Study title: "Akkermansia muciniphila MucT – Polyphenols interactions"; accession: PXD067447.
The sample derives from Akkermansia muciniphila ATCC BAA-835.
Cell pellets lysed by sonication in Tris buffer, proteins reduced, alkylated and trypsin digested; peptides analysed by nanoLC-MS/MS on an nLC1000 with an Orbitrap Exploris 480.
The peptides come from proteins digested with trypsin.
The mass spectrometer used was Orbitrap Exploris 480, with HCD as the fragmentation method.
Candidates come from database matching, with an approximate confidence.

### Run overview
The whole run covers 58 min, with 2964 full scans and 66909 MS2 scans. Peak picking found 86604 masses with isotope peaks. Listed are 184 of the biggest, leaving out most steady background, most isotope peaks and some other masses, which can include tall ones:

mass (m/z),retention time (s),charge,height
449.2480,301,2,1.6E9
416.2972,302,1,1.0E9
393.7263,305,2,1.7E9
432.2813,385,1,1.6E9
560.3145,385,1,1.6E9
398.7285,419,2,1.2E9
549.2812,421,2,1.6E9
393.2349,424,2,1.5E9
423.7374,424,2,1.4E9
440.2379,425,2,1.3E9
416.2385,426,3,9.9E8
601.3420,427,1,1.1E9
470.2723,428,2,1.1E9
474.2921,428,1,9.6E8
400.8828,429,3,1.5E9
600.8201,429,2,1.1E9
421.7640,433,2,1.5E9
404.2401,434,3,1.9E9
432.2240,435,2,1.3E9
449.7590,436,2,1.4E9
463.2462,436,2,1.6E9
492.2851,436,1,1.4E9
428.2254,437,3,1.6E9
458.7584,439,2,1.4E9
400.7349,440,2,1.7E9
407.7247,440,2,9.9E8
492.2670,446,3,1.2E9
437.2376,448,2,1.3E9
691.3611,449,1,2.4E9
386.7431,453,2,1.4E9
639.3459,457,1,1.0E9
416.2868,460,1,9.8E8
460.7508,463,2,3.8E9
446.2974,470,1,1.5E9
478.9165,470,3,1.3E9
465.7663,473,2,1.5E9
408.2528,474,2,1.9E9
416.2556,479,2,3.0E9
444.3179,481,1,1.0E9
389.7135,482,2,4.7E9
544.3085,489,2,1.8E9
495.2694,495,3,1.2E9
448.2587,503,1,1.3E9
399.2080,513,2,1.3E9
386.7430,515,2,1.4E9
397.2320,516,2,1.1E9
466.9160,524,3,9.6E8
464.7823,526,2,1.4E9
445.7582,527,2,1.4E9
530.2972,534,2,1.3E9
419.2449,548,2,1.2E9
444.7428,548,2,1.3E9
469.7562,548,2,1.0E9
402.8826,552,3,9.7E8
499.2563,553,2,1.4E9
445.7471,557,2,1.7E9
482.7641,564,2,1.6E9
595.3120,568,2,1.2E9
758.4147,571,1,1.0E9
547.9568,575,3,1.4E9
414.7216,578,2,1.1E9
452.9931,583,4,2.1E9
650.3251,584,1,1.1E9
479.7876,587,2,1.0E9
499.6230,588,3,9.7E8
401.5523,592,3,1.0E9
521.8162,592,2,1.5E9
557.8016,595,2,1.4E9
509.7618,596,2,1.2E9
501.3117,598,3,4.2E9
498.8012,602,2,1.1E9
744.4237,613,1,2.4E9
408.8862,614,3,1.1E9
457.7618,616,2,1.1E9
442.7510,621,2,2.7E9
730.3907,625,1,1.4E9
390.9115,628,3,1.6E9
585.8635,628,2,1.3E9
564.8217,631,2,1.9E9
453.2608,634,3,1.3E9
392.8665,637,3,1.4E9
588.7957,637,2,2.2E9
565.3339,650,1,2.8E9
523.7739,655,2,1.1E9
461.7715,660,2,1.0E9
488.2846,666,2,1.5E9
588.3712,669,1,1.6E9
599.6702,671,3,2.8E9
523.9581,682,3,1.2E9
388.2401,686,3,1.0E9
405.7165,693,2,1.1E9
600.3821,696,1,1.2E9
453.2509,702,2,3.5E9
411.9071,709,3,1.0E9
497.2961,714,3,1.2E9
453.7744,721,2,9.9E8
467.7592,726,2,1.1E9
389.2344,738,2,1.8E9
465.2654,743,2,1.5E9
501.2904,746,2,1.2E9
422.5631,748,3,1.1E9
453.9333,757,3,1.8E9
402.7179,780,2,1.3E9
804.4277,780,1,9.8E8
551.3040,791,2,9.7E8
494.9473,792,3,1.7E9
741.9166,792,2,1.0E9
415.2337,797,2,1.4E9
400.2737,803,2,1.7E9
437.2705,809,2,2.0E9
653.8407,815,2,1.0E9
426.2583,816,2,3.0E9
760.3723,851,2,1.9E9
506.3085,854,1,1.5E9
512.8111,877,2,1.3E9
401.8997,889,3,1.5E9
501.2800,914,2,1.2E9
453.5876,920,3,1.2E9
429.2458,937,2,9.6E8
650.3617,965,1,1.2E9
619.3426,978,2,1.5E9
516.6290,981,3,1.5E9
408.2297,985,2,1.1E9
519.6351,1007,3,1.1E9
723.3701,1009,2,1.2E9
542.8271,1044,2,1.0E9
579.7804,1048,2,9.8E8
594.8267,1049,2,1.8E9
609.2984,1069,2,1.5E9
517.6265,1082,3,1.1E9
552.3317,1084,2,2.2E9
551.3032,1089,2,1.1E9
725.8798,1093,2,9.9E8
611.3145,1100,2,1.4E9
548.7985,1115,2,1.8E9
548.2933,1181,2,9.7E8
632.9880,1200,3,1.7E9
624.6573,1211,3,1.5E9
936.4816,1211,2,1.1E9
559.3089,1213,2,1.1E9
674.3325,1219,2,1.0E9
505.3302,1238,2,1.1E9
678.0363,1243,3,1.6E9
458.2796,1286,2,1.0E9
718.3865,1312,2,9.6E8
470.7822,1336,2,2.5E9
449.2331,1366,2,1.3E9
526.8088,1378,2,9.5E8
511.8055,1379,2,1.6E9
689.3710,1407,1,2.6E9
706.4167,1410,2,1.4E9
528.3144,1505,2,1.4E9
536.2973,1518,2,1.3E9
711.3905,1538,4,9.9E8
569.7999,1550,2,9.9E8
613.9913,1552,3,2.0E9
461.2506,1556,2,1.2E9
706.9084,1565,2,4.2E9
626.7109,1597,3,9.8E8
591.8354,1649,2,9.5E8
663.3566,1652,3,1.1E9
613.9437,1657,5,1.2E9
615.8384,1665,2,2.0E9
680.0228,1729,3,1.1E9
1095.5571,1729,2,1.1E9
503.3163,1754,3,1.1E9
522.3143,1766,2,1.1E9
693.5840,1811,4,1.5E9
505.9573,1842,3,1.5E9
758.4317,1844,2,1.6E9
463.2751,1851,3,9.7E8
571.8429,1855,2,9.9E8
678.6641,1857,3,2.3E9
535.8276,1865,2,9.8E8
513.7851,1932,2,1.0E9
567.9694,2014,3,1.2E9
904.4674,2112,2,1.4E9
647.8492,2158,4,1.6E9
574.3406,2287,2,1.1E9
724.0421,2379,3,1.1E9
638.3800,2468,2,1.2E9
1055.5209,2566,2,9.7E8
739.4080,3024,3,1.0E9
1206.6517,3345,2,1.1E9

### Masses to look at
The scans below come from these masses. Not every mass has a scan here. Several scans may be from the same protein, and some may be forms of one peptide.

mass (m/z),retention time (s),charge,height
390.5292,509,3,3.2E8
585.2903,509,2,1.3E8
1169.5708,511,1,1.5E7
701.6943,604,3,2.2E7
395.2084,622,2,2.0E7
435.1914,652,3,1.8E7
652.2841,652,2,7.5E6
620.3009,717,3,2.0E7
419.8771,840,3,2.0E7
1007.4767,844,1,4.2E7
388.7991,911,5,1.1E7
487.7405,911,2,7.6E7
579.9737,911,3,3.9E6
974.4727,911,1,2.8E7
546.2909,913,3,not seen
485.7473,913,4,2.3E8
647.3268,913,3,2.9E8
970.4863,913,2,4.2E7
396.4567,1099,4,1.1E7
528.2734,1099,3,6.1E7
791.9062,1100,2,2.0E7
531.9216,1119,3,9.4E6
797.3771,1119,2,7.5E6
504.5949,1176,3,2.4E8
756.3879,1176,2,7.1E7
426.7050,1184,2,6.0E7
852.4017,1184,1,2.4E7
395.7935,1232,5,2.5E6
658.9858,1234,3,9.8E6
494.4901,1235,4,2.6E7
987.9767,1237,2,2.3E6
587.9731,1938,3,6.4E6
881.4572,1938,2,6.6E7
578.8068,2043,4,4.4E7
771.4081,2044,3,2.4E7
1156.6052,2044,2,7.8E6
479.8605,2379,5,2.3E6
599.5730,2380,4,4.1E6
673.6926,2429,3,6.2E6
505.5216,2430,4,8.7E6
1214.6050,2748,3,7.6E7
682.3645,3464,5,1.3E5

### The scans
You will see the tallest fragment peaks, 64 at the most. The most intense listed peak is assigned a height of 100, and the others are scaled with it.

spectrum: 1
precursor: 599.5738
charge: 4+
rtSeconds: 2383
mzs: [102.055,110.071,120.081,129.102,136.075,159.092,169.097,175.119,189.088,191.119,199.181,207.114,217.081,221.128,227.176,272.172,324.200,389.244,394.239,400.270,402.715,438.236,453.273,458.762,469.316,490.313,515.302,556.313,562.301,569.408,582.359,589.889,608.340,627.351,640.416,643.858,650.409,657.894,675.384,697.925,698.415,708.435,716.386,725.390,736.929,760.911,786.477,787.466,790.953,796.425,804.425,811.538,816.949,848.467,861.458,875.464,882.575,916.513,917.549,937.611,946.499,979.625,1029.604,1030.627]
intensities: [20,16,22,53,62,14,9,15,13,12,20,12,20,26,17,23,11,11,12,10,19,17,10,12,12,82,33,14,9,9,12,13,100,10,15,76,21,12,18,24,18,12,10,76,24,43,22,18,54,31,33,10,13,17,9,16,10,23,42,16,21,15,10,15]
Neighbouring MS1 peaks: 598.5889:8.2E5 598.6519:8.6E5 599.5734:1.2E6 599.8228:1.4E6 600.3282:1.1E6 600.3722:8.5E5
Fragment ions:
175.119: y1
272.172: y2
400.270: y3
650.409: y5
787.466: y6
394.239: y6^2+
916.513: y7
458.762: y7^2+
1029.604: y8
515.302: y8^2+
608.340: y9^2+
643.858: y10^2+
725.390: y11^2+
760.911: y12^2+
796.425: y13^2+
716.386: y19^3+
562.301: b6
675.384: b7
804.425: b8
402.715: b8^2+
875.464: b9
438.236: b9^2+
946.499: b10
221.128: a2
102.055: imm. E
110.071: imm. H
120.081: imm. F
136.075: imm. Y
159.092: imm. W
Call: TFKAGGLEAAYAWIEHHLKPR
How sure: high
Source protein: Uncharacterized protein (Amuc_2160, B2UPT9)

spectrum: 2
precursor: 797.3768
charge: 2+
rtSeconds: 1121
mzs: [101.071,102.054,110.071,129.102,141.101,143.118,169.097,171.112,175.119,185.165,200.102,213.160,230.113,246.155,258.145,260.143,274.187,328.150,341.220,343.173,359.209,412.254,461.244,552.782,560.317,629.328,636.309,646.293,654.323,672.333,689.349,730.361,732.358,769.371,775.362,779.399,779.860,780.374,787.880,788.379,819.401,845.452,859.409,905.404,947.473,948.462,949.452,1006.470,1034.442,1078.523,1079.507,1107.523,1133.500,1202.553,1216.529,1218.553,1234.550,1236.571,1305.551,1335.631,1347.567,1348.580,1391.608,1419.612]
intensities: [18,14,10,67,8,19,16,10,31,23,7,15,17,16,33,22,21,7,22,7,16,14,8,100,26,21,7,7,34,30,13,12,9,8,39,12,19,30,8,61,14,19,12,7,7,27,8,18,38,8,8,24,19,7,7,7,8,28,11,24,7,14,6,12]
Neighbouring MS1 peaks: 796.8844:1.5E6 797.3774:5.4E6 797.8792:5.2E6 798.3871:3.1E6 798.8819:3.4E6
Fragment ions:
175.119: y1
246.155: y2
461.244: y4
560.317: y5
689.349: y6
845.452: y8
948.462: y9
552.782: y10^2+
171.112: b2
646.293: b6
905.404: b9
1034.442: b10
1133.500: b11
1234.550: b12
1348.580: b13
1419.612: b14
343.173: y3-NH3
672.333: y6-NH3
1202.553: y11-NH3
1305.551: y12-NH3
1216.529: b12-H2O
143.118: a2
788.379: prec-H2O^2+
102.054: imm. E
Call: GITCDRCGVEVTNAR
How sure: high
Source protein: DNA-directed RNA polymerase subunit beta' (rpoC, B2UQY1)
Probable second peptide in the scan: MKVETFETPQDAAK (2+), giving b2 260.143, b3 359.209, y6 629.328, y8 859.409, y10 1107.523, y11 1236.571, y12 1335.631

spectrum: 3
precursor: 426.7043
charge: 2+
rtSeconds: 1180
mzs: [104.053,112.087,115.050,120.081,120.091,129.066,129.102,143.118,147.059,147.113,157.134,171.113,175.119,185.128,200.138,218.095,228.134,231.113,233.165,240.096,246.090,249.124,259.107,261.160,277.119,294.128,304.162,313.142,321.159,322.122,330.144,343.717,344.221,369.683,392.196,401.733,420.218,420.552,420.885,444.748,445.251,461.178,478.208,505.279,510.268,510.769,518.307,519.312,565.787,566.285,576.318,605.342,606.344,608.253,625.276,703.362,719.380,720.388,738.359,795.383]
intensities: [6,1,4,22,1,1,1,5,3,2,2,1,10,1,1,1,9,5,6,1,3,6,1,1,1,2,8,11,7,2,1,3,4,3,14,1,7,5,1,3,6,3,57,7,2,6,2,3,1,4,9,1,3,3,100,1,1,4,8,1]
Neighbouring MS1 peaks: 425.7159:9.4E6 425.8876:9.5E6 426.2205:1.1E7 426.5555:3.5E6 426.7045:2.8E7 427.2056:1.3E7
Fragment ions:
175.119: y1
304.162: y2
478.208: y3
625.276: y4
313.142: y4^2+
738.359: y5
369.683: y5^2+
795.383: y6
115.050: b2
228.134: b3
461.178: y3-NH3
608.253: y4-NH3
200.138: a3
143.118: internal GL-CO
171.113: internal GL
233.165: internal LF-CO
261.160: internal LF
294.128: internal FC[Propionamide]-CO
322.122: internal FC[Propionamide]
112.087: imm. R-NH3
120.081: imm. F
Call: GGLFC[Propionamide]ER
How sure: fairly high
Source protein: DNA-directed RNA polymerase subunit beta' (rpoC, B2UQY1)

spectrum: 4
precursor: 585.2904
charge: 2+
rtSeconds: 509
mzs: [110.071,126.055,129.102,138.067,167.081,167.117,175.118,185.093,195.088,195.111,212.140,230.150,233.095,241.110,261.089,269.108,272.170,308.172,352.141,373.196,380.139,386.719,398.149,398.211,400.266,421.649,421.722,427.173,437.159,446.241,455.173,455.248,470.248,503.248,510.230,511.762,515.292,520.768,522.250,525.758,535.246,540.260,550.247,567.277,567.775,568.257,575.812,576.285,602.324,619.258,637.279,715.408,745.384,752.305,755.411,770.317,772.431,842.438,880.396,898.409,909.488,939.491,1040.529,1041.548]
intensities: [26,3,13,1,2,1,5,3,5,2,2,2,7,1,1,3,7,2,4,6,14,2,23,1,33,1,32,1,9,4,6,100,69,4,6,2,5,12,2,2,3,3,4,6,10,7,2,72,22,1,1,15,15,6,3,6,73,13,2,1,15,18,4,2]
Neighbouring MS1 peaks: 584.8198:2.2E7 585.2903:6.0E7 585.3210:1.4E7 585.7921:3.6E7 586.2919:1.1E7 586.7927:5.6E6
Fragment ions:
175.118: y1
272.170: y2
400.266: y3
515.292: y4
602.324: y5
715.408: y6
772.431: y7
386.719: y7^2+
909.488: y8
455.248: y8^2+
1040.529: y9
520.768: y9^2+
261.089: b2
398.149: b3
455.173: b4
568.257: b5
770.317: b7
898.409: b8
446.241: y8-H2O^2+
511.762: y9-H2O^2+
380.139: b3-H2O
437.159: b4-H2O
550.247: b5-H2O
637.279: b6-H2O
752.305: b7-H2O
880.396: b8-H2O
233.095: a2
427.173: a4
540.260: a5
576.285: prec-H2O^2+
195.088: internal HG
241.110: internal MH-CO
269.108: internal MH
308.172: internal HGL
110.071: imm. H
Call: EMHGLSDKPR
How sure: high
Source protein: DNA-directed RNA polymerase subunit beta' (rpoC, B2UQY1)
Probable second peptide in the scan: KTPPPISSGER (2+), giving b2 230.150, y5 535.246, y7 745.384, y8 842.438, y9 939.491

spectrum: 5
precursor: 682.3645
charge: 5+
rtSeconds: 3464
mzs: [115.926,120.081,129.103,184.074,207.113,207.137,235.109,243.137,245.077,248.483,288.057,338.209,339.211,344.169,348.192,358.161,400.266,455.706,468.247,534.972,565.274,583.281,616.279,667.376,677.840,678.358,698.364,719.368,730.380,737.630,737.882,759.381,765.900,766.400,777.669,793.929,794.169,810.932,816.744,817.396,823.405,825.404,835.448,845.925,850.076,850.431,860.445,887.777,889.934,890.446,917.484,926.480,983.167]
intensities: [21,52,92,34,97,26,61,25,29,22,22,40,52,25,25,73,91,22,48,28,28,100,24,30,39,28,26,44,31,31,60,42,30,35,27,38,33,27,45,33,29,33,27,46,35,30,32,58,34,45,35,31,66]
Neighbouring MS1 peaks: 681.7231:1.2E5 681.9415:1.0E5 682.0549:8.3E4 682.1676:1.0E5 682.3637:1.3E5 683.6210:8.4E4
Fragment ions: none made
Call: unidentified

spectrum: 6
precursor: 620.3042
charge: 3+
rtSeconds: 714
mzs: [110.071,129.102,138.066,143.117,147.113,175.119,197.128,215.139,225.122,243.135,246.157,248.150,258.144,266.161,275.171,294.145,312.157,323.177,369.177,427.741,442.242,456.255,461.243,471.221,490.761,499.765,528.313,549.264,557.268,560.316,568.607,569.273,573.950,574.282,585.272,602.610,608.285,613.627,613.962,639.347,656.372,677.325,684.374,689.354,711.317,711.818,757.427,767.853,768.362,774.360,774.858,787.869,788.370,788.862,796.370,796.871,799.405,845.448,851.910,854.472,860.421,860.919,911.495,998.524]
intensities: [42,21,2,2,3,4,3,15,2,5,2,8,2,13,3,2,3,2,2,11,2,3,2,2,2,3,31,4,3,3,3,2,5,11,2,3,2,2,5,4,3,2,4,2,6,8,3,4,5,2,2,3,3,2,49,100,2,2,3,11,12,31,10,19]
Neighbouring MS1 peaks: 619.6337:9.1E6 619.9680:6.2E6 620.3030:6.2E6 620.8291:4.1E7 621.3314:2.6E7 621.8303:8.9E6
Relative to scan 2, this peptide measures about 265.15 Da heavier. Recurring here: scan 2's y1, y2, y4, y5, y6 and y8.
Fragment ions:
175.119: y1
246.157: y2
461.243: y4
560.316: y5
689.354: y6
845.448: y8
266.161: b2
323.177: b3
788.370: y15-H2O^2+
788.862: y15-NH3^2+
248.150: b2-H2O
312.157: b6-NH3^2+
369.177: b7-H2O^2+
110.071: imm. H
Call: HKGITCDRCGVEVTNAR
How sure: high
Source protein: DNA-directed RNA polymerase subunit beta' (rpoC, B2UQY1)
Probable second peptide in the scan: ELSGPTQPGVQK (2+), giving y1 147.113, b2 243.135, y2 275.171, y5 528.313, y6 656.372, y8 854.472, y9 911.495, y10 998.524

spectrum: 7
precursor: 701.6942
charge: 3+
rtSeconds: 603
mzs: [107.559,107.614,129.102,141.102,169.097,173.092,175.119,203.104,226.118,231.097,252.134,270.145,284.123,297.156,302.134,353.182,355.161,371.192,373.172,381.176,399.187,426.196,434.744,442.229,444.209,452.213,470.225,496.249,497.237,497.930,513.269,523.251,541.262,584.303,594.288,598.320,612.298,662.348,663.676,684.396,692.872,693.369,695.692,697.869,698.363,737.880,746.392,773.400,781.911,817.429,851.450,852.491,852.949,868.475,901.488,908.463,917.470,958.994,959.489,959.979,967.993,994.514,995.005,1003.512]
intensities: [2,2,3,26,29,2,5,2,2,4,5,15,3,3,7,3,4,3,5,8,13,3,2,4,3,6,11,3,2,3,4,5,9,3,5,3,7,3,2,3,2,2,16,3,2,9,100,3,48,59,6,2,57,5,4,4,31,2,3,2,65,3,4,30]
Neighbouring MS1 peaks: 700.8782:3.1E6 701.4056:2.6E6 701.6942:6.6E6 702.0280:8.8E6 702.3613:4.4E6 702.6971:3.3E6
Fragment ions: none made
Call: unidentified

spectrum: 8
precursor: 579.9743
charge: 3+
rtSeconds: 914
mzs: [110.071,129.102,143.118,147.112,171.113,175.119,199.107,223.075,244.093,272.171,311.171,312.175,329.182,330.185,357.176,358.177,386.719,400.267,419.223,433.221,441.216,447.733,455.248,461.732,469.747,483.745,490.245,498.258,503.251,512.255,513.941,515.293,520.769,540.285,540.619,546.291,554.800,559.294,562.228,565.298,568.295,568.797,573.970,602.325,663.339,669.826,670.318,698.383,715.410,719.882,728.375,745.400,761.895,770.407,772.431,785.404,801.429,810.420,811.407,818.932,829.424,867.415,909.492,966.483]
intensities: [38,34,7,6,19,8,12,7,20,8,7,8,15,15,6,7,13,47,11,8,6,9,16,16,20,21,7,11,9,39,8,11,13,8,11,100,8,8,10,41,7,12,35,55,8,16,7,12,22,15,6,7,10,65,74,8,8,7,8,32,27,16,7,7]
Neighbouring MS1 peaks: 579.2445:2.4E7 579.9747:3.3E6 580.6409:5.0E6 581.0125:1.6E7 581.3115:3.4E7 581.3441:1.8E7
Compared with scan 4, this peptide measures about 568.33 Da heavier. Recurring here: that scan's y4, y5, y6, y7, y7^2+, y8, y8^2+ and y9^2+. Moved by the same mass: that scan's b2 to 829.424 (b7 here), b3 to 966.483 (b8 here).
Fragment ions:
175.119: y1
272.171: y2
400.267: y3
515.293: y4
602.325: y5
715.410: y6
772.431: y7
386.719: y7^2+
909.492: y8
455.248: y8^2+
520.769: y9^2+
663.339: y11^2+
719.882: y12^2+
770.407: y13^2+
513.941: y13^3+
818.932: y14^2+
546.291: y14^3+
199.107: b2
698.383: b6
829.424: b7
966.483: b8
483.745: b8^2+
512.255: b9^2+
568.797: b10^2+
669.826: b12^2+
761.895: y13-NH3^2+
810.420: y14-NH3^2+
811.407: b7-H2O
503.251: b9-H2O^2+
171.113: a2
801.429: a7
573.970: prec-H2O^3+
728.375: internal PTIREM
110.071: imm. H
Call: TPTIREMHGLSDKPR
How sure: high
Source protein: DNA-directed RNA polymerase subunit beta' (rpoC, B2UQY1)

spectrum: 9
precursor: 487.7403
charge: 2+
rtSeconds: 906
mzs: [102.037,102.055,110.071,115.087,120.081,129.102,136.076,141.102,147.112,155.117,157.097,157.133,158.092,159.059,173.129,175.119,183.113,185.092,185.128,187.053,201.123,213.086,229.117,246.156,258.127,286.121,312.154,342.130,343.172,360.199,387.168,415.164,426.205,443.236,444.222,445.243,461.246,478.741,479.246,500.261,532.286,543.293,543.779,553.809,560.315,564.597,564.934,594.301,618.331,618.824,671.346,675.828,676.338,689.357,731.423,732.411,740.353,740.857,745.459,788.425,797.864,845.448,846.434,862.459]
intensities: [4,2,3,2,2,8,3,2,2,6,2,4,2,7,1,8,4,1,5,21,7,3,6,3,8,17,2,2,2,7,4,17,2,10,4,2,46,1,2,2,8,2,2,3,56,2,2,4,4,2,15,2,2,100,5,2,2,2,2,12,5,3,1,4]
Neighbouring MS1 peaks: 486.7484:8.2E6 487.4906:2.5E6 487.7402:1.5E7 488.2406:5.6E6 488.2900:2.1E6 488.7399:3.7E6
Relative to scan 2, the neutral mass is about 619.27 Da lighter. Recurring here: scan 2's y1, y2, y4, y5, y6 and y8. Moved by the same mass: that scan's b10 to 415.164 (b4 here).
Fragment ions:
175.119: y1
246.156: y2
360.199: y3
461.246: y4
560.315: y5
689.357: y6
788.425: y7
845.448: y8
187.053: b2
286.121: b3
415.164: b4
158.092: y1-NH3
343.172: y3-NH3
443.236: y4-H2O
444.222: y4-NH3
543.293: y5-NH3
671.346: y6-H2O
102.037: a1
159.059: a2
258.127: a3
387.168: a4
129.102: internal GV-CO
157.097: internal GV
173.129: internal VT-CO
183.113: internal VT-H2O
201.123: internal VT
229.117: internal VE
102.055: imm. E
Call: [Delta:H(2)C(2)]-CGVEVTNAR
How sure: fairly high
Source protein: DNA-directed RNA polymerase subunit beta' (rpoC, B2UQY1)

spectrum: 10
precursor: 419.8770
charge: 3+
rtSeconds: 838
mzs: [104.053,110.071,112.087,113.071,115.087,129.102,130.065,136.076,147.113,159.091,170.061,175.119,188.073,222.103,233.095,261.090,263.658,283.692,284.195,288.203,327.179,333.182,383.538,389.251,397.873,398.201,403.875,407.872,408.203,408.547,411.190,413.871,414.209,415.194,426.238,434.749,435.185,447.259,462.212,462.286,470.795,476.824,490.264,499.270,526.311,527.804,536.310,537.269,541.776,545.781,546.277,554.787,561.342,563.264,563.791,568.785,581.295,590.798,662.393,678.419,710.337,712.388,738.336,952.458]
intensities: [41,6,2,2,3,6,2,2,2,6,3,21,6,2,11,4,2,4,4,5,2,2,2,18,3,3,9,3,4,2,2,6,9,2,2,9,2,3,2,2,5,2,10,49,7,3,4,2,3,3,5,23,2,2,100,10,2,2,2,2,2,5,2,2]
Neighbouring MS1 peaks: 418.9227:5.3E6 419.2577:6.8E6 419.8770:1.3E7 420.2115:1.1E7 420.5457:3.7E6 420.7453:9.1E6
Fragment ions:
175.119: y1
288.203: y2
389.251: y3
526.311: y4
263.658: y4^2+
712.388: y5
434.749: y6^2+
499.270: y7^2+
333.182: y7^3+
563.791: y8^2+
261.090: b2
435.185: b6^2+
426.238: y6-NH3^2+
490.264: y7-H2O^2+
554.787: y8-H2O^2+
233.095: a2
413.871: prec-H2O^3+
415.194: internal EER
581.295: internal RWHT
104.053: imm. M
110.071: imm. H
112.087: imm. R-NH3
159.091: imm. W
414.209: prec-H2O^3+ isotope
Call: MEERWHTLR
How sure: high
Source protein: Uncharacterized protein (Amuc_2160, B2UPT9)

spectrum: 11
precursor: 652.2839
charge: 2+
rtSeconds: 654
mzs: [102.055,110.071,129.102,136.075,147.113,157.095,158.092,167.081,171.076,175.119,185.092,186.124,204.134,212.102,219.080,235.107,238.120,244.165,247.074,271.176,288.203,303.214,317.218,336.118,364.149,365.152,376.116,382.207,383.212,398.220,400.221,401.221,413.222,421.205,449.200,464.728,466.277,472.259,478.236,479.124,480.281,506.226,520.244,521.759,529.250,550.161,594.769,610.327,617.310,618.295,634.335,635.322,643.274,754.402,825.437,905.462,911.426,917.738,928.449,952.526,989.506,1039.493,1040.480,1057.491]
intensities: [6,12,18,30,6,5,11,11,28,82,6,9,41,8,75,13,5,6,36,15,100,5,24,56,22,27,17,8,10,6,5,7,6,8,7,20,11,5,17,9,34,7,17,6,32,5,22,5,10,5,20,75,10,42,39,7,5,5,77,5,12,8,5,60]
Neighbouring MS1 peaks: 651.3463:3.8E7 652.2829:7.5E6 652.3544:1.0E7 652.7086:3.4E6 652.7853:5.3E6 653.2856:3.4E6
Fragment ions:
175.119: y1
303.214: y2
466.277: y3
754.402: y6
825.437: y7
413.222: y7^2+
928.449: y8
464.728: y8^2+
1057.491: y9
529.250: y9^2+
594.769: y10^2+
247.074: b2
376.116: b3
479.124: b4
550.161: b5
158.092: y1-NH3
911.426: y8-NH3
520.244: y9-H2O^2+
219.080: a2
643.274: prec-H2O^2+
186.124: internal GK
102.055: imm. E
136.075: imm. Y
Call: DMECACGKYKR
How sure: high
Source protein: DNA-directed RNA polymerase subunit beta' (rpoC, B2UQY1)

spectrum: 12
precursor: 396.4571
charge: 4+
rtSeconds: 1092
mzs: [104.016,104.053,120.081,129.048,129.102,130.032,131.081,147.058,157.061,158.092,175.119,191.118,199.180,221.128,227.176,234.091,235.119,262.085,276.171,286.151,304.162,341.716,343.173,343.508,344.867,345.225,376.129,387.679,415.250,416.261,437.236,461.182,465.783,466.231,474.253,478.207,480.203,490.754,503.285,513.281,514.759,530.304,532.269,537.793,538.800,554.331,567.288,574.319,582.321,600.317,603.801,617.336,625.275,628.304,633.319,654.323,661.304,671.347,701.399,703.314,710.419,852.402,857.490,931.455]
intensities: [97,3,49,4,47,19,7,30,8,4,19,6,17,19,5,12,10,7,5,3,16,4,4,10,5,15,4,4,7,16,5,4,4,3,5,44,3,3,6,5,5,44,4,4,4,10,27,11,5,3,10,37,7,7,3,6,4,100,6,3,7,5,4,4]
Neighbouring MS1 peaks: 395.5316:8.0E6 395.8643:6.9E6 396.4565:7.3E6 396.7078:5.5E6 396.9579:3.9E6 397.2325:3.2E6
Relative to scan 3, the neutral mass is about 730.41 Da heavier. Recurring here: that scan's y1, y2, y3 and y4.
Fragment ions:
175.119: y1
304.162: y2
478.207: y3
625.275: y4
852.402: y7
490.754: y8^2+
603.801: y10^2+
158.092: y1-NH3
286.151: y2-H2O
461.182: y3-NH3
221.128: a2
582.321: internal PEKGGL
120.081: imm. F
Call: TFKPEKGGLFC[Propionamide]ER
How sure: fairly high
Source protein: DNA-directed RNA polymerase subunit beta' (rpoC, B2UQY1)

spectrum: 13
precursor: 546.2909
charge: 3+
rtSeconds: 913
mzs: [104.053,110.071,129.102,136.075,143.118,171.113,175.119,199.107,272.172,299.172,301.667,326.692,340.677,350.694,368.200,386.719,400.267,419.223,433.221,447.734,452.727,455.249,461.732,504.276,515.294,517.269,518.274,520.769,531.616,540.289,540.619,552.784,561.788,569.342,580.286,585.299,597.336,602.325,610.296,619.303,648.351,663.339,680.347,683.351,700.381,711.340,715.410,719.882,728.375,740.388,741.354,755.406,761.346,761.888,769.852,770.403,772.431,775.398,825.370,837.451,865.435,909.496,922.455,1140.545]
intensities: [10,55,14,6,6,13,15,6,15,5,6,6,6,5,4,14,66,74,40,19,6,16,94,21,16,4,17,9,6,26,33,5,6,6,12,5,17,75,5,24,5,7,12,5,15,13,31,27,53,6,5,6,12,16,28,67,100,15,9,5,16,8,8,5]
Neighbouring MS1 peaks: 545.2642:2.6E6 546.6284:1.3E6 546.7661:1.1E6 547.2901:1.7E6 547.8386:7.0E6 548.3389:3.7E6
Relative to scan 8, this peptide measures about 101.05 Da lighter. Shared peaks include scan 8's y7, y7^2+, y8, y8^2+, y9^2+, y11^2+, y12^2+ and y13^2+. Moved by the same mass, divided by the ion's charge: scan 8's b6 to 597.336 (b5 here), b7 to 728.375 (b6 here), b8 to 865.435 (b7 here), b8^2+ to 433.221 (b7^2+ here), b9^2+ to 461.732 (b8^2+ here).
Fragment ions:
175.119: y1
272.172: y2
400.267: y3
515.294: y4
602.325: y5
301.667: y5^2+
715.410: y6
772.431: y7
386.719: y7^2+
909.496: y8
455.249: y8^2+
520.769: y9^2+
663.339: y11^2+
719.882: y12^2+
770.403: y13^2+
199.107: b2
597.336: b5
299.172: b5^2+
728.375: b6
865.435: b7
433.221: b7^2+
922.455: b8
461.732: b8^2+
518.274: b9^2+
561.788: b10^2+
619.303: b11^2+
683.351: b12^2+
755.406: y7-NH3
761.888: y13-NH3^2+
452.727: b8-H2O^2+
552.784: b10-H2O^2+
610.296: b11-H2O^2+
171.113: a2
569.342: a5
700.381: a6
540.289: prec-H2O^3+
540.619: prec-NH3^3+
104.053: imm. M
110.071: imm. H
Call: PTIREMHGLSDKPR
How sure: high
Source protein: DNA-directed RNA polymerase subunit beta' (rpoC, B2UQY1)

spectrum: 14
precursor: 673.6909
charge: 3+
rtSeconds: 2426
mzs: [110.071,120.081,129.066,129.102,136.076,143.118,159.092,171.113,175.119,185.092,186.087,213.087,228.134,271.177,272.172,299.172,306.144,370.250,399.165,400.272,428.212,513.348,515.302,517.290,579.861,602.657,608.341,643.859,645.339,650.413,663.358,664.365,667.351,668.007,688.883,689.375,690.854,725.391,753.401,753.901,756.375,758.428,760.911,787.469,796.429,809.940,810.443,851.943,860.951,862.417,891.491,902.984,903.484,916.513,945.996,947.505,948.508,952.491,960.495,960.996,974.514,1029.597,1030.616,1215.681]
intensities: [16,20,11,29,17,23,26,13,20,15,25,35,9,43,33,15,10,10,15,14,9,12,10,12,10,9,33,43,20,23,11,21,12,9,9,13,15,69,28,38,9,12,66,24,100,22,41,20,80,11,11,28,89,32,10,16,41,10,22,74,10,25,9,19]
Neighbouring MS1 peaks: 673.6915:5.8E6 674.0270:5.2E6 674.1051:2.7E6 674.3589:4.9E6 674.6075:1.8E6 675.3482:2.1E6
Compared with scan 1, this peptide measures about 376.22 Da lighter. Shared peaks include scan 1's y7, y8, y8^2+, y9^2+, y10^2+, y11^2+, y12^2+ and y13^2+. Moved by the same mass: scan 1's b6 to 186.087 (b3 here), b7 to 299.172 (b4 here), b8 to 428.212 (b5 here).
Fragment ions:
175.119: y1
272.172: y2
513.348: y4
650.413: y5
787.469: y6
916.513: y7
1029.597: y8
515.302: y8^2+
1215.681: y9
608.341: y9^2+
643.859: y10^2+
725.391: y11^2+
760.911: y12^2+
796.429: y13^2+
860.951: y14^2+
945.996: y16^2+
974.514: y17^2+
129.066: b2
186.087: b3
299.172: b4
428.212: b5
851.943: y14-H2O^2+
271.177: a4
143.118: internal GL-CO
171.113: internal GL
228.134: internal GGL
306.144: internal AAY
110.071: imm. H
136.076: imm. Y
159.092: imm. W
Call: AGGLEAAYAWIEHHLKPR
How sure: high
Source protein: Uncharacterized protein (Amuc_2160, B2UPT9)

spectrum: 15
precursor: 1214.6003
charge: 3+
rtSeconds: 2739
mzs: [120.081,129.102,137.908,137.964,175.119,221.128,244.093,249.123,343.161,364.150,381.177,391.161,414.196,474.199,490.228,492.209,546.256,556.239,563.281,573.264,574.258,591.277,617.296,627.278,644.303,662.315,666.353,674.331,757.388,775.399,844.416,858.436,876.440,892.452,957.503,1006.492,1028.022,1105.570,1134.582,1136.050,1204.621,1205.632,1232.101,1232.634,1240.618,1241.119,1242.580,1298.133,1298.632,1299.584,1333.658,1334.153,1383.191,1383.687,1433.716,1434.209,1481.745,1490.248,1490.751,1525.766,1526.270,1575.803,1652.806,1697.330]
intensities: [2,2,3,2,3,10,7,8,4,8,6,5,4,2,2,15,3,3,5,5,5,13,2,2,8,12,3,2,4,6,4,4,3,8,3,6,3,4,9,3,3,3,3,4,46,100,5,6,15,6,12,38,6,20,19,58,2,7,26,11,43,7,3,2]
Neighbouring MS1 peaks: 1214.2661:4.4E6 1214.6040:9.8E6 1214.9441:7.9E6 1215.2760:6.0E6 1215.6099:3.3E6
Fragment ions: none made
Call: unidentified

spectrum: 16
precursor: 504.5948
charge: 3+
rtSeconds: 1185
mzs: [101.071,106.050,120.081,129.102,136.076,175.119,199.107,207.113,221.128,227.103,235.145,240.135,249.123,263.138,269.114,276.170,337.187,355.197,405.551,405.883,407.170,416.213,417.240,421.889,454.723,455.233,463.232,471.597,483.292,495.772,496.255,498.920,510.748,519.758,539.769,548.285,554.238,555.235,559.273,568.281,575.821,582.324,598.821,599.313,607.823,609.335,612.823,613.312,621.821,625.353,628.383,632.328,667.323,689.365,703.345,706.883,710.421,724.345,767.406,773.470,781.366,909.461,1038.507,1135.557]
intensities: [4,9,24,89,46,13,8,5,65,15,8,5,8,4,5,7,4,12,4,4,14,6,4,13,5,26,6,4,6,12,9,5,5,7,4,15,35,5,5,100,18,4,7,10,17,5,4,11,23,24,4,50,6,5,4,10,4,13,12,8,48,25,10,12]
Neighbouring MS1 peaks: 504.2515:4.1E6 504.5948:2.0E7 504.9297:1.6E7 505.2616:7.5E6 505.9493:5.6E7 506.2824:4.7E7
Relative to scan 12, this peptide measures about 71.04 Da lighter. The peaks in common include scan 12's y1. Moved by the same mass, divided by the ion's charge: that scan's y3 to 407.170, y4 to 554.238, y7 to 781.366, y8^2+ to 455.233, y10^2+ to 568.281.
Fragment ions:
175.119: y1
407.170: y3
554.238: y4
667.323: y5
724.345: y6
781.366: y7
909.461: y8
455.233: y8^2+
1038.507: y9
519.758: y9^2+
1135.557: y10
568.281: y10^2+
632.328: y11^2+
421.889: y11^3+
249.123: b2
510.748: y9-H2O^2+
559.273: y10-H2O^2+
221.128: a2
498.920: prec-NH3^3+
199.107: internal PE-CO
227.103: internal PE
276.170: internal FK
337.187: internal KPE-H2O
355.197: internal KPE
483.292: internal KPEK
582.324: internal PEKGGL
120.081: imm. F
Call: TFKPEKGGLFCER
How sure: high
Source protein: DNA-directed RNA polymerase subunit beta' (rpoC, B2UQY1)

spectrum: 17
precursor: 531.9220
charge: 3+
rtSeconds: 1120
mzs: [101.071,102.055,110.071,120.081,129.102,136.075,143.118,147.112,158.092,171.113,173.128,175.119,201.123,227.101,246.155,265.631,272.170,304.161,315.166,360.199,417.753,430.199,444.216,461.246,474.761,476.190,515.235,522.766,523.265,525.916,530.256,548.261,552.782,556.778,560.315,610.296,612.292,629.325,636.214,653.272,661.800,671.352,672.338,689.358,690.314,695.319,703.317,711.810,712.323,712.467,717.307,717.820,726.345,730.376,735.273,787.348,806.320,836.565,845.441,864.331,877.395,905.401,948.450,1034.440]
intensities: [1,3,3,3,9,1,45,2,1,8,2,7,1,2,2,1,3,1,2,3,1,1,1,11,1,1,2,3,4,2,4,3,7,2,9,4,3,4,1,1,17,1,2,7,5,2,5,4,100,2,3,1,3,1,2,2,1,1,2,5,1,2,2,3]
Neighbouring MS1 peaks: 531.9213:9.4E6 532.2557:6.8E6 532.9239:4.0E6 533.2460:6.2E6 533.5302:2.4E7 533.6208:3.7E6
Same neutral mass as scan 2, at another charge and at about the same time. The peaks in common include that scan's y1, y2, y4, y5, y6, y8, y9 and y10^2+.
Fragment ions:
175.119: y1
246.155: y2
360.199: y3
461.246: y4
560.315: y5
689.358: y6
845.441: y8
948.450: y9
552.782: y10^2+
610.296: y11^2+
661.800: y12^2+
712.323: y13^2+
171.113: b2
806.320: b8
905.401: b9
1034.440: b10
158.092: y1-NH3
444.216: y4-NH3
671.352: y6-H2O
703.317: y13-H2O^2+
143.118: a2
525.916: prec-H2O^3+
173.128: internal VT-CO
201.123: internal VT
315.166: internal VTN
476.190: internal TCDR
102.055: imm. E
Call: GITCDRCGVEVTNAR
How sure: high
Source protein: DNA-directed RNA polymerase subunit beta' (rpoC, B2UQY1)

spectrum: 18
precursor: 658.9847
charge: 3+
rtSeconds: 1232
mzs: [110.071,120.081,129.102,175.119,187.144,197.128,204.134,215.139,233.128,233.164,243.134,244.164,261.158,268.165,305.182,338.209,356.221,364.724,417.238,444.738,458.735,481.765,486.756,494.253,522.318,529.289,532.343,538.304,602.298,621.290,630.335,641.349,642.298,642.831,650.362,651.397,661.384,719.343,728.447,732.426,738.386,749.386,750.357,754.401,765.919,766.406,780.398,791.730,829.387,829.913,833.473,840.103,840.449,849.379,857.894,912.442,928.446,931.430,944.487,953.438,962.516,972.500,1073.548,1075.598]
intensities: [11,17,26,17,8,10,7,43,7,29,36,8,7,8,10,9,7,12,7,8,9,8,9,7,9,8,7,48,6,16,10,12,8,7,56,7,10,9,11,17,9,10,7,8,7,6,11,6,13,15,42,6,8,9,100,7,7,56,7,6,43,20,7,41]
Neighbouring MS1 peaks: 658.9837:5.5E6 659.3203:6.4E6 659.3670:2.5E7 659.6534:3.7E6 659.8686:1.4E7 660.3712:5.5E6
Compared with scan 11, this peptide measures about 671.38 Da heavier. Shared peaks include scan 11's y1, y6 and y8.
Fragment ions:
175.119: y1
651.397: y5
754.401: y6
928.446: y8
829.387: y14^2+
857.894: y15^2+
931.430: y16^2+
621.290: y16^3+
261.158: b2
849.379: y15-NH3^2+
233.164: a2
120.081: imm. F
Call: IFGPTRDMECACGKYKR
How sure: fairly high
Source protein: DNA-directed RNA polymerase subunit beta' (rpoC, B2UQY1)
Probable second peptide in the scan: EILETAEKVTGK (2+), giving y2 204.134, b2 243.134, y3 305.182, b3 356.221, y5 532.343, y6 661.384, y7 732.426, y8 833.473, y9 962.516, y10 1075.598

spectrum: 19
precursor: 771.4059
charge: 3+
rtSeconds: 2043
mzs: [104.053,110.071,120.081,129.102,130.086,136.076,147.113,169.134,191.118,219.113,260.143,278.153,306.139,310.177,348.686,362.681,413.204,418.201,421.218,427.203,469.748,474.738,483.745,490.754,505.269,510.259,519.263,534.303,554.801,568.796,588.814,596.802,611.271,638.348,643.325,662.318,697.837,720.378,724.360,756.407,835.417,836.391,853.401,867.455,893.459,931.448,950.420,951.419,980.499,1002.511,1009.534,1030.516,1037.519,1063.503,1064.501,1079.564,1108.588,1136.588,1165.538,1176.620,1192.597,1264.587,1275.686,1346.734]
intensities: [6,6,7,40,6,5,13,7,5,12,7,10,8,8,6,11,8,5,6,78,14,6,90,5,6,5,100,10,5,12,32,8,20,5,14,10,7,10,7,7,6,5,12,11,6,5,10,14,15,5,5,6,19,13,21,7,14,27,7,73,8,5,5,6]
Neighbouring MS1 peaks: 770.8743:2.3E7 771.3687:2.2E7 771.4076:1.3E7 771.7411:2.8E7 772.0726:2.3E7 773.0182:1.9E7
Fragment ions:
147.113: y1
310.177: y2
643.325: y4
756.407: y5
893.459: y6
980.499: y7
490.754: y7^2+
1079.564: y8
1176.620: y9
588.814: y9^2+
1275.686: y10
638.348: y10^2+
1346.734: y11
611.271: b5
306.139: b5^2+
724.360: b6
362.681: b6^2+
853.401: b7
427.203: b7^2+
483.745: b8^2+
1037.519: b9
519.263: b9^2+
1136.588: b10
568.796: b10^2+
129.102: y1-H2O
130.086: y1-NH3
418.201: b7-H2O^2+
474.738: b8-H2O^2+
510.259: b9-H2O^2+
1108.588: a10
421.218: internal PVSH
534.303: internal PVSHI
720.378: internal PVSHIW
104.053: imm. M
110.071: imm. H
120.081: imm. F
136.076: imm. Y
Call: ERMGHIELAVPVSHIWFYK
How sure: high
Source protein: DNA-directed RNA polymerase subunit beta' (rpoC, B2UQY1)

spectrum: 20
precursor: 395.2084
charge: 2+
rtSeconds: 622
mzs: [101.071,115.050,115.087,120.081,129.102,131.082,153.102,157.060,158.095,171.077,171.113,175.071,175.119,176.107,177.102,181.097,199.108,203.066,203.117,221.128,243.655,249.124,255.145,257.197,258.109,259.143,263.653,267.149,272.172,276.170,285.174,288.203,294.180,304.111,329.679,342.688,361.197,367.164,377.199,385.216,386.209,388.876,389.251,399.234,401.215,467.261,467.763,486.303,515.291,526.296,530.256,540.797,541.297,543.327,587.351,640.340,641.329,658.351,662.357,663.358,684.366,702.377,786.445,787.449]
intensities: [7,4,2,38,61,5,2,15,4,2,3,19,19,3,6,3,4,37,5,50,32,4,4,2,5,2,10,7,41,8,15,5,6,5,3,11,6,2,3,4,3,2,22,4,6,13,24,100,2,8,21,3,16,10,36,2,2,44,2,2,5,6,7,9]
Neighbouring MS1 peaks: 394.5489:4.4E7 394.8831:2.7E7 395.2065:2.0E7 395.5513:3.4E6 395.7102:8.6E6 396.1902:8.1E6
Fragment ions:
175.119: y1
288.203: y2
389.251: y3
486.303: y4
243.655: y4^2+
587.351: y5
294.180: y5^2+
702.377: y6
203.066: b2
304.111: b3
158.095: y1-NH3
285.174: y5-H2O^2+
684.366: y6-H2O
342.688: y6-H2O^2+
175.071: a2
Call: SDTPTIR
How sure: high
Source protein: DNA-directed RNA polymerase subunit beta' (rpoC, B2UQY1)

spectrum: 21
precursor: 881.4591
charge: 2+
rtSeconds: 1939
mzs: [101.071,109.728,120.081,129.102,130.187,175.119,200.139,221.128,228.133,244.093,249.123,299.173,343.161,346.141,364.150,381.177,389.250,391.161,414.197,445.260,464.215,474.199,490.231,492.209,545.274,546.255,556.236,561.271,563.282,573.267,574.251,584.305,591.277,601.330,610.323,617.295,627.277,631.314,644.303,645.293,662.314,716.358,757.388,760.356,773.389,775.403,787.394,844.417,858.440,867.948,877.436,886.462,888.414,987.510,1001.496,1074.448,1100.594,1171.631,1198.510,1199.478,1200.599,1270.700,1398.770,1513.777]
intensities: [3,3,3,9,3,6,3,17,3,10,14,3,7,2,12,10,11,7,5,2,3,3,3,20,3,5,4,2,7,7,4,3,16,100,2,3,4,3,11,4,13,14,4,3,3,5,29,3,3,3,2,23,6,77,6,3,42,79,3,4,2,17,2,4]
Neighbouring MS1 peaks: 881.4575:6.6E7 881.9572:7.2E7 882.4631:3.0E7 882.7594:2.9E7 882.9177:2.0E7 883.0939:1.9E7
Fragment ions:
175.119: y1
389.250: y3
601.330: y5
716.358: y6
787.394: y7
886.462: y8
987.510: y9
1100.594: y10
1171.631: y11
1270.700: y12
1398.770: y13
1513.777: y14
249.123: b2
364.150: b3
492.209: b4
591.277: b5
662.314: b6
775.403: b7
584.305: y5-NH3
346.141: b3-H2O
474.199: b4-H2O
573.267: b5-H2O
574.251: b5-NH3
644.303: b6-H2O
645.293: b6-NH3
858.440: b8-H2O
221.128: a2
464.215: a4
563.282: a5
200.139: internal QV-CO
228.133: internal QV
244.093: internal DQ
299.173: internal QVA
343.161: internal DQV
391.161: internal FDQ
414.197: internal DQVA
490.231: internal FDQV
101.071: imm. Q
120.081: imm. F
Call: TFDQVAITVADPDTIR
How sure: high
Source protein: DNA-directed RNA polymerase subunit beta' (rpoC, B2UQY1)
Probable second peptide in the scan: FRYANNDMADLEAKLQEADAAGAR (3+), giving y7 631.314, y8 760.356, y9 888.414, y10 1001.496

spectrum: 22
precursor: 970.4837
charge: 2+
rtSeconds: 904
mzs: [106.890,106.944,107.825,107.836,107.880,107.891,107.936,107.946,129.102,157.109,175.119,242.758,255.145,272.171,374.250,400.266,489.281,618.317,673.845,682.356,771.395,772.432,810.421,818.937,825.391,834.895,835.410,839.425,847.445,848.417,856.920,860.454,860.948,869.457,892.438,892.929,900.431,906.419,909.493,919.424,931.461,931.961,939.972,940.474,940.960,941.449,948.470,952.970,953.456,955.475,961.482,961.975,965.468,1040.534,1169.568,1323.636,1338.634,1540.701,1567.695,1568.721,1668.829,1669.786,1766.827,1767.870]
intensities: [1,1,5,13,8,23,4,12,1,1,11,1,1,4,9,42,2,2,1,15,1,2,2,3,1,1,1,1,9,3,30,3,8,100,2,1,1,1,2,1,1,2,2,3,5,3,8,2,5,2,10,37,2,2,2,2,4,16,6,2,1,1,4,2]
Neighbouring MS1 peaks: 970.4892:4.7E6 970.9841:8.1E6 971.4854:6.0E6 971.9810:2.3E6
Against scan 8, this peptide measures about 202.05 Da heavier. The peaks in common include that scan's y1, y2, y3, y7, y8 and y14^2+. Shifted by that mass: scan 8's b6 to 900.431 (b8 here).
Fragment ions:
175.119: y1
272.171: y2
400.266: y3
772.432: y7
909.493: y8
1040.534: y9
1169.568: y10
818.937: y14^2+
869.457: y15^2+
771.395: b7
900.431: b8
1338.634: b12
1540.701: b14
1668.829: b15
834.895: b15^2+
157.109: y1-H2O
255.145: y2-NH3
810.421: y14-NH3^2+
860.454: y15-H2O^2+
860.948: y15-NH3^2+
961.482: prec-H2O^2+
961.975: prec-NH3^2+
Call: SDTPTIREMHGLSDKPR
How sure: high
Source protein: DNA-directed RNA polymerase subunit beta' (rpoC, B2UQY1)

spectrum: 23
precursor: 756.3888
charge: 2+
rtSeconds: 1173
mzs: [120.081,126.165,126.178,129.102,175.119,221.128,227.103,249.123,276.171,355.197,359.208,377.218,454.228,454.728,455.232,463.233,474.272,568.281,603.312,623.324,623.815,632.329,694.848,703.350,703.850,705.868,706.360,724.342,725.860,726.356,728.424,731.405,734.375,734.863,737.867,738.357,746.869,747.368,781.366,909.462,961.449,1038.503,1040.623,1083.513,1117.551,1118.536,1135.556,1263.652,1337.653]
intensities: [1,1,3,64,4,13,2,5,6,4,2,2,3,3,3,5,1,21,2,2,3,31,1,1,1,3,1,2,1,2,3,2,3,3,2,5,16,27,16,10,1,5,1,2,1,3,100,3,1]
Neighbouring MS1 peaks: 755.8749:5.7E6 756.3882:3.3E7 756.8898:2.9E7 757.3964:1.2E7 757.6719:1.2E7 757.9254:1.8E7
Same neutral mass as scan 16, at another charge and at about the same time. The peaks in common include that scan's y6, y7, y8, y8^2+, y9, y10, y10^2+ and y11^2+.
Fragment ions:
175.119: y1
724.342: y6
781.366: y7
909.462: y8
455.232: y8^2+
1038.503: y9
1135.556: y10
568.281: y10^2+
1263.652: y11
632.329: y11^2+
705.868: y12^2+
249.123: b2
377.218: b3
474.272: b4
603.312: b5
731.405: b6
1337.653: b12
1117.551: y10-H2O
1118.536: y10-NH3
623.324: y11-H2O^2+
623.815: y11-NH3^2+
359.208: b3-H2O
221.128: a2
227.103: internal PE
276.171: internal FK
355.197: internal KPE
120.081: imm. F
Call: TFKPEKGGLFCER
How sure: high
Source protein: DNA-directed RNA polymerase subunit beta' (rpoC, B2UQY1)

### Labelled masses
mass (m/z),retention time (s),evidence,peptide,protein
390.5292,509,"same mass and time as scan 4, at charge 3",EMHGLSDKPR,rpoC
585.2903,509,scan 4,EMHGLSDKPR,rpoC
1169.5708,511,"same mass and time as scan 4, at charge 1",EMHGLSDKPR,rpoC
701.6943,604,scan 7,unlabelled,-
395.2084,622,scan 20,SDTPTIR,rpoC
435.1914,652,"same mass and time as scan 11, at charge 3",DMECACGKYKR,rpoC
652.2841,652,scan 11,DMECACGKYKR,rpoC
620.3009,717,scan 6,HKGITCDRCGVEVTNAR,rpoC
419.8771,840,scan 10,MEERWHTLR,Uncharacterized protein (B2UPT9)
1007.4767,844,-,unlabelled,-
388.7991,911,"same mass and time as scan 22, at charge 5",SDTPTIREMHGLSDKPR,rpoC
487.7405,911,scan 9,[Delta:H(2)C(2)]-CGVEVTNAR,rpoC
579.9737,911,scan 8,TPTIREMHGLSDKPR,rpoC
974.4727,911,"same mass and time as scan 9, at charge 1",[Delta:H(2)C(2)]-CGVEVTNAR,rpoC
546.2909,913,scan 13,PTIREMHGLSDKPR,rpoC
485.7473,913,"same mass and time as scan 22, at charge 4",SDTPTIREMHGLSDKPR,rpoC
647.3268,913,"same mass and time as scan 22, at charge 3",SDTPTIREMHGLSDKPR,rpoC
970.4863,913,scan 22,SDTPTIREMHGLSDKPR,rpoC
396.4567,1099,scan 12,TFKPEKGGLFC[Propionamide]ER,rpoC
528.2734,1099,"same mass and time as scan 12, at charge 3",TFKPEKGGLFC[Propionamide]ER,rpoC
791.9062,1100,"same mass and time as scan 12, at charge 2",TFKPEKGGLFC[Propionamide]ER,rpoC
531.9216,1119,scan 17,GITCDRCGVEVTNAR,rpoC
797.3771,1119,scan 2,GITCDRCGVEVTNAR,rpoC
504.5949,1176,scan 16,TFKPEKGGLFCER,rpoC
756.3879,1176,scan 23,TFKPEKGGLFCER,rpoC
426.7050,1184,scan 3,GGLFC[Propionamide]ER,rpoC
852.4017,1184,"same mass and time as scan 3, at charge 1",GGLFC[Propionamide]ER,rpoC
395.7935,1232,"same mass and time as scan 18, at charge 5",IFGPTRDMECACGKYKR,rpoC
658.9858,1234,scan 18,IFGPTRDMECACGKYKR,rpoC
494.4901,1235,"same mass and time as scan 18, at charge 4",IFGPTRDMECACGKYKR,rpoC
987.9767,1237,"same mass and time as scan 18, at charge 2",IFGPTRDMECACGKYKR,rpoC
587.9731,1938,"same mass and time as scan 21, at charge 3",TFDQVAITVADPDTIR,rpoC
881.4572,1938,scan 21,TFDQVAITVADPDTIR,rpoC
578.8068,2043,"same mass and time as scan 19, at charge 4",ERMGHIELAVPVSHIWFYK,rpoC
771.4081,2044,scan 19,ERMGHIELAVPVSHIWFYK,rpoC
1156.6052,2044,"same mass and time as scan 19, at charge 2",ERMGHIELAVPVSHIWFYK,rpoC
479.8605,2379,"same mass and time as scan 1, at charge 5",TFKAGGLEAAYAWIEHHLKPR,Uncharacterized protein (B2UPT9)
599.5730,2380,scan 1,TFKAGGLEAAYAWIEHHLKPR,Uncharacterized protein (B2UPT9)
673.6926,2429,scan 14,AGGLEAAYAWIEHHLKPR,Uncharacterized protein (B2UPT9)
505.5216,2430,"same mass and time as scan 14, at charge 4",AGGLEAAYAWIEHHLKPR,Uncharacterized protein (B2UPT9)
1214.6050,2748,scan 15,unlabelled,-
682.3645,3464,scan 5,unlabelled,-

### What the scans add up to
- Scans 1, 10 and 14: 3 peptides of Uncharacterized protein (Amuc_2160, B2UPT9). These scans cover residues 69-98 of its 103 residues.
- Scans 2, 3, 4, 6, 8, 9, 11, 12, 13, 16, 17, 18, 19, 20, 21, 22 and 23: 14 peptides of DNA-directed RNA polymerase subunit beta' (rpoC, B2UQY1). These scans cover residues 2-34, 51-80, 83-99 and 103-121 of its 1398 residues.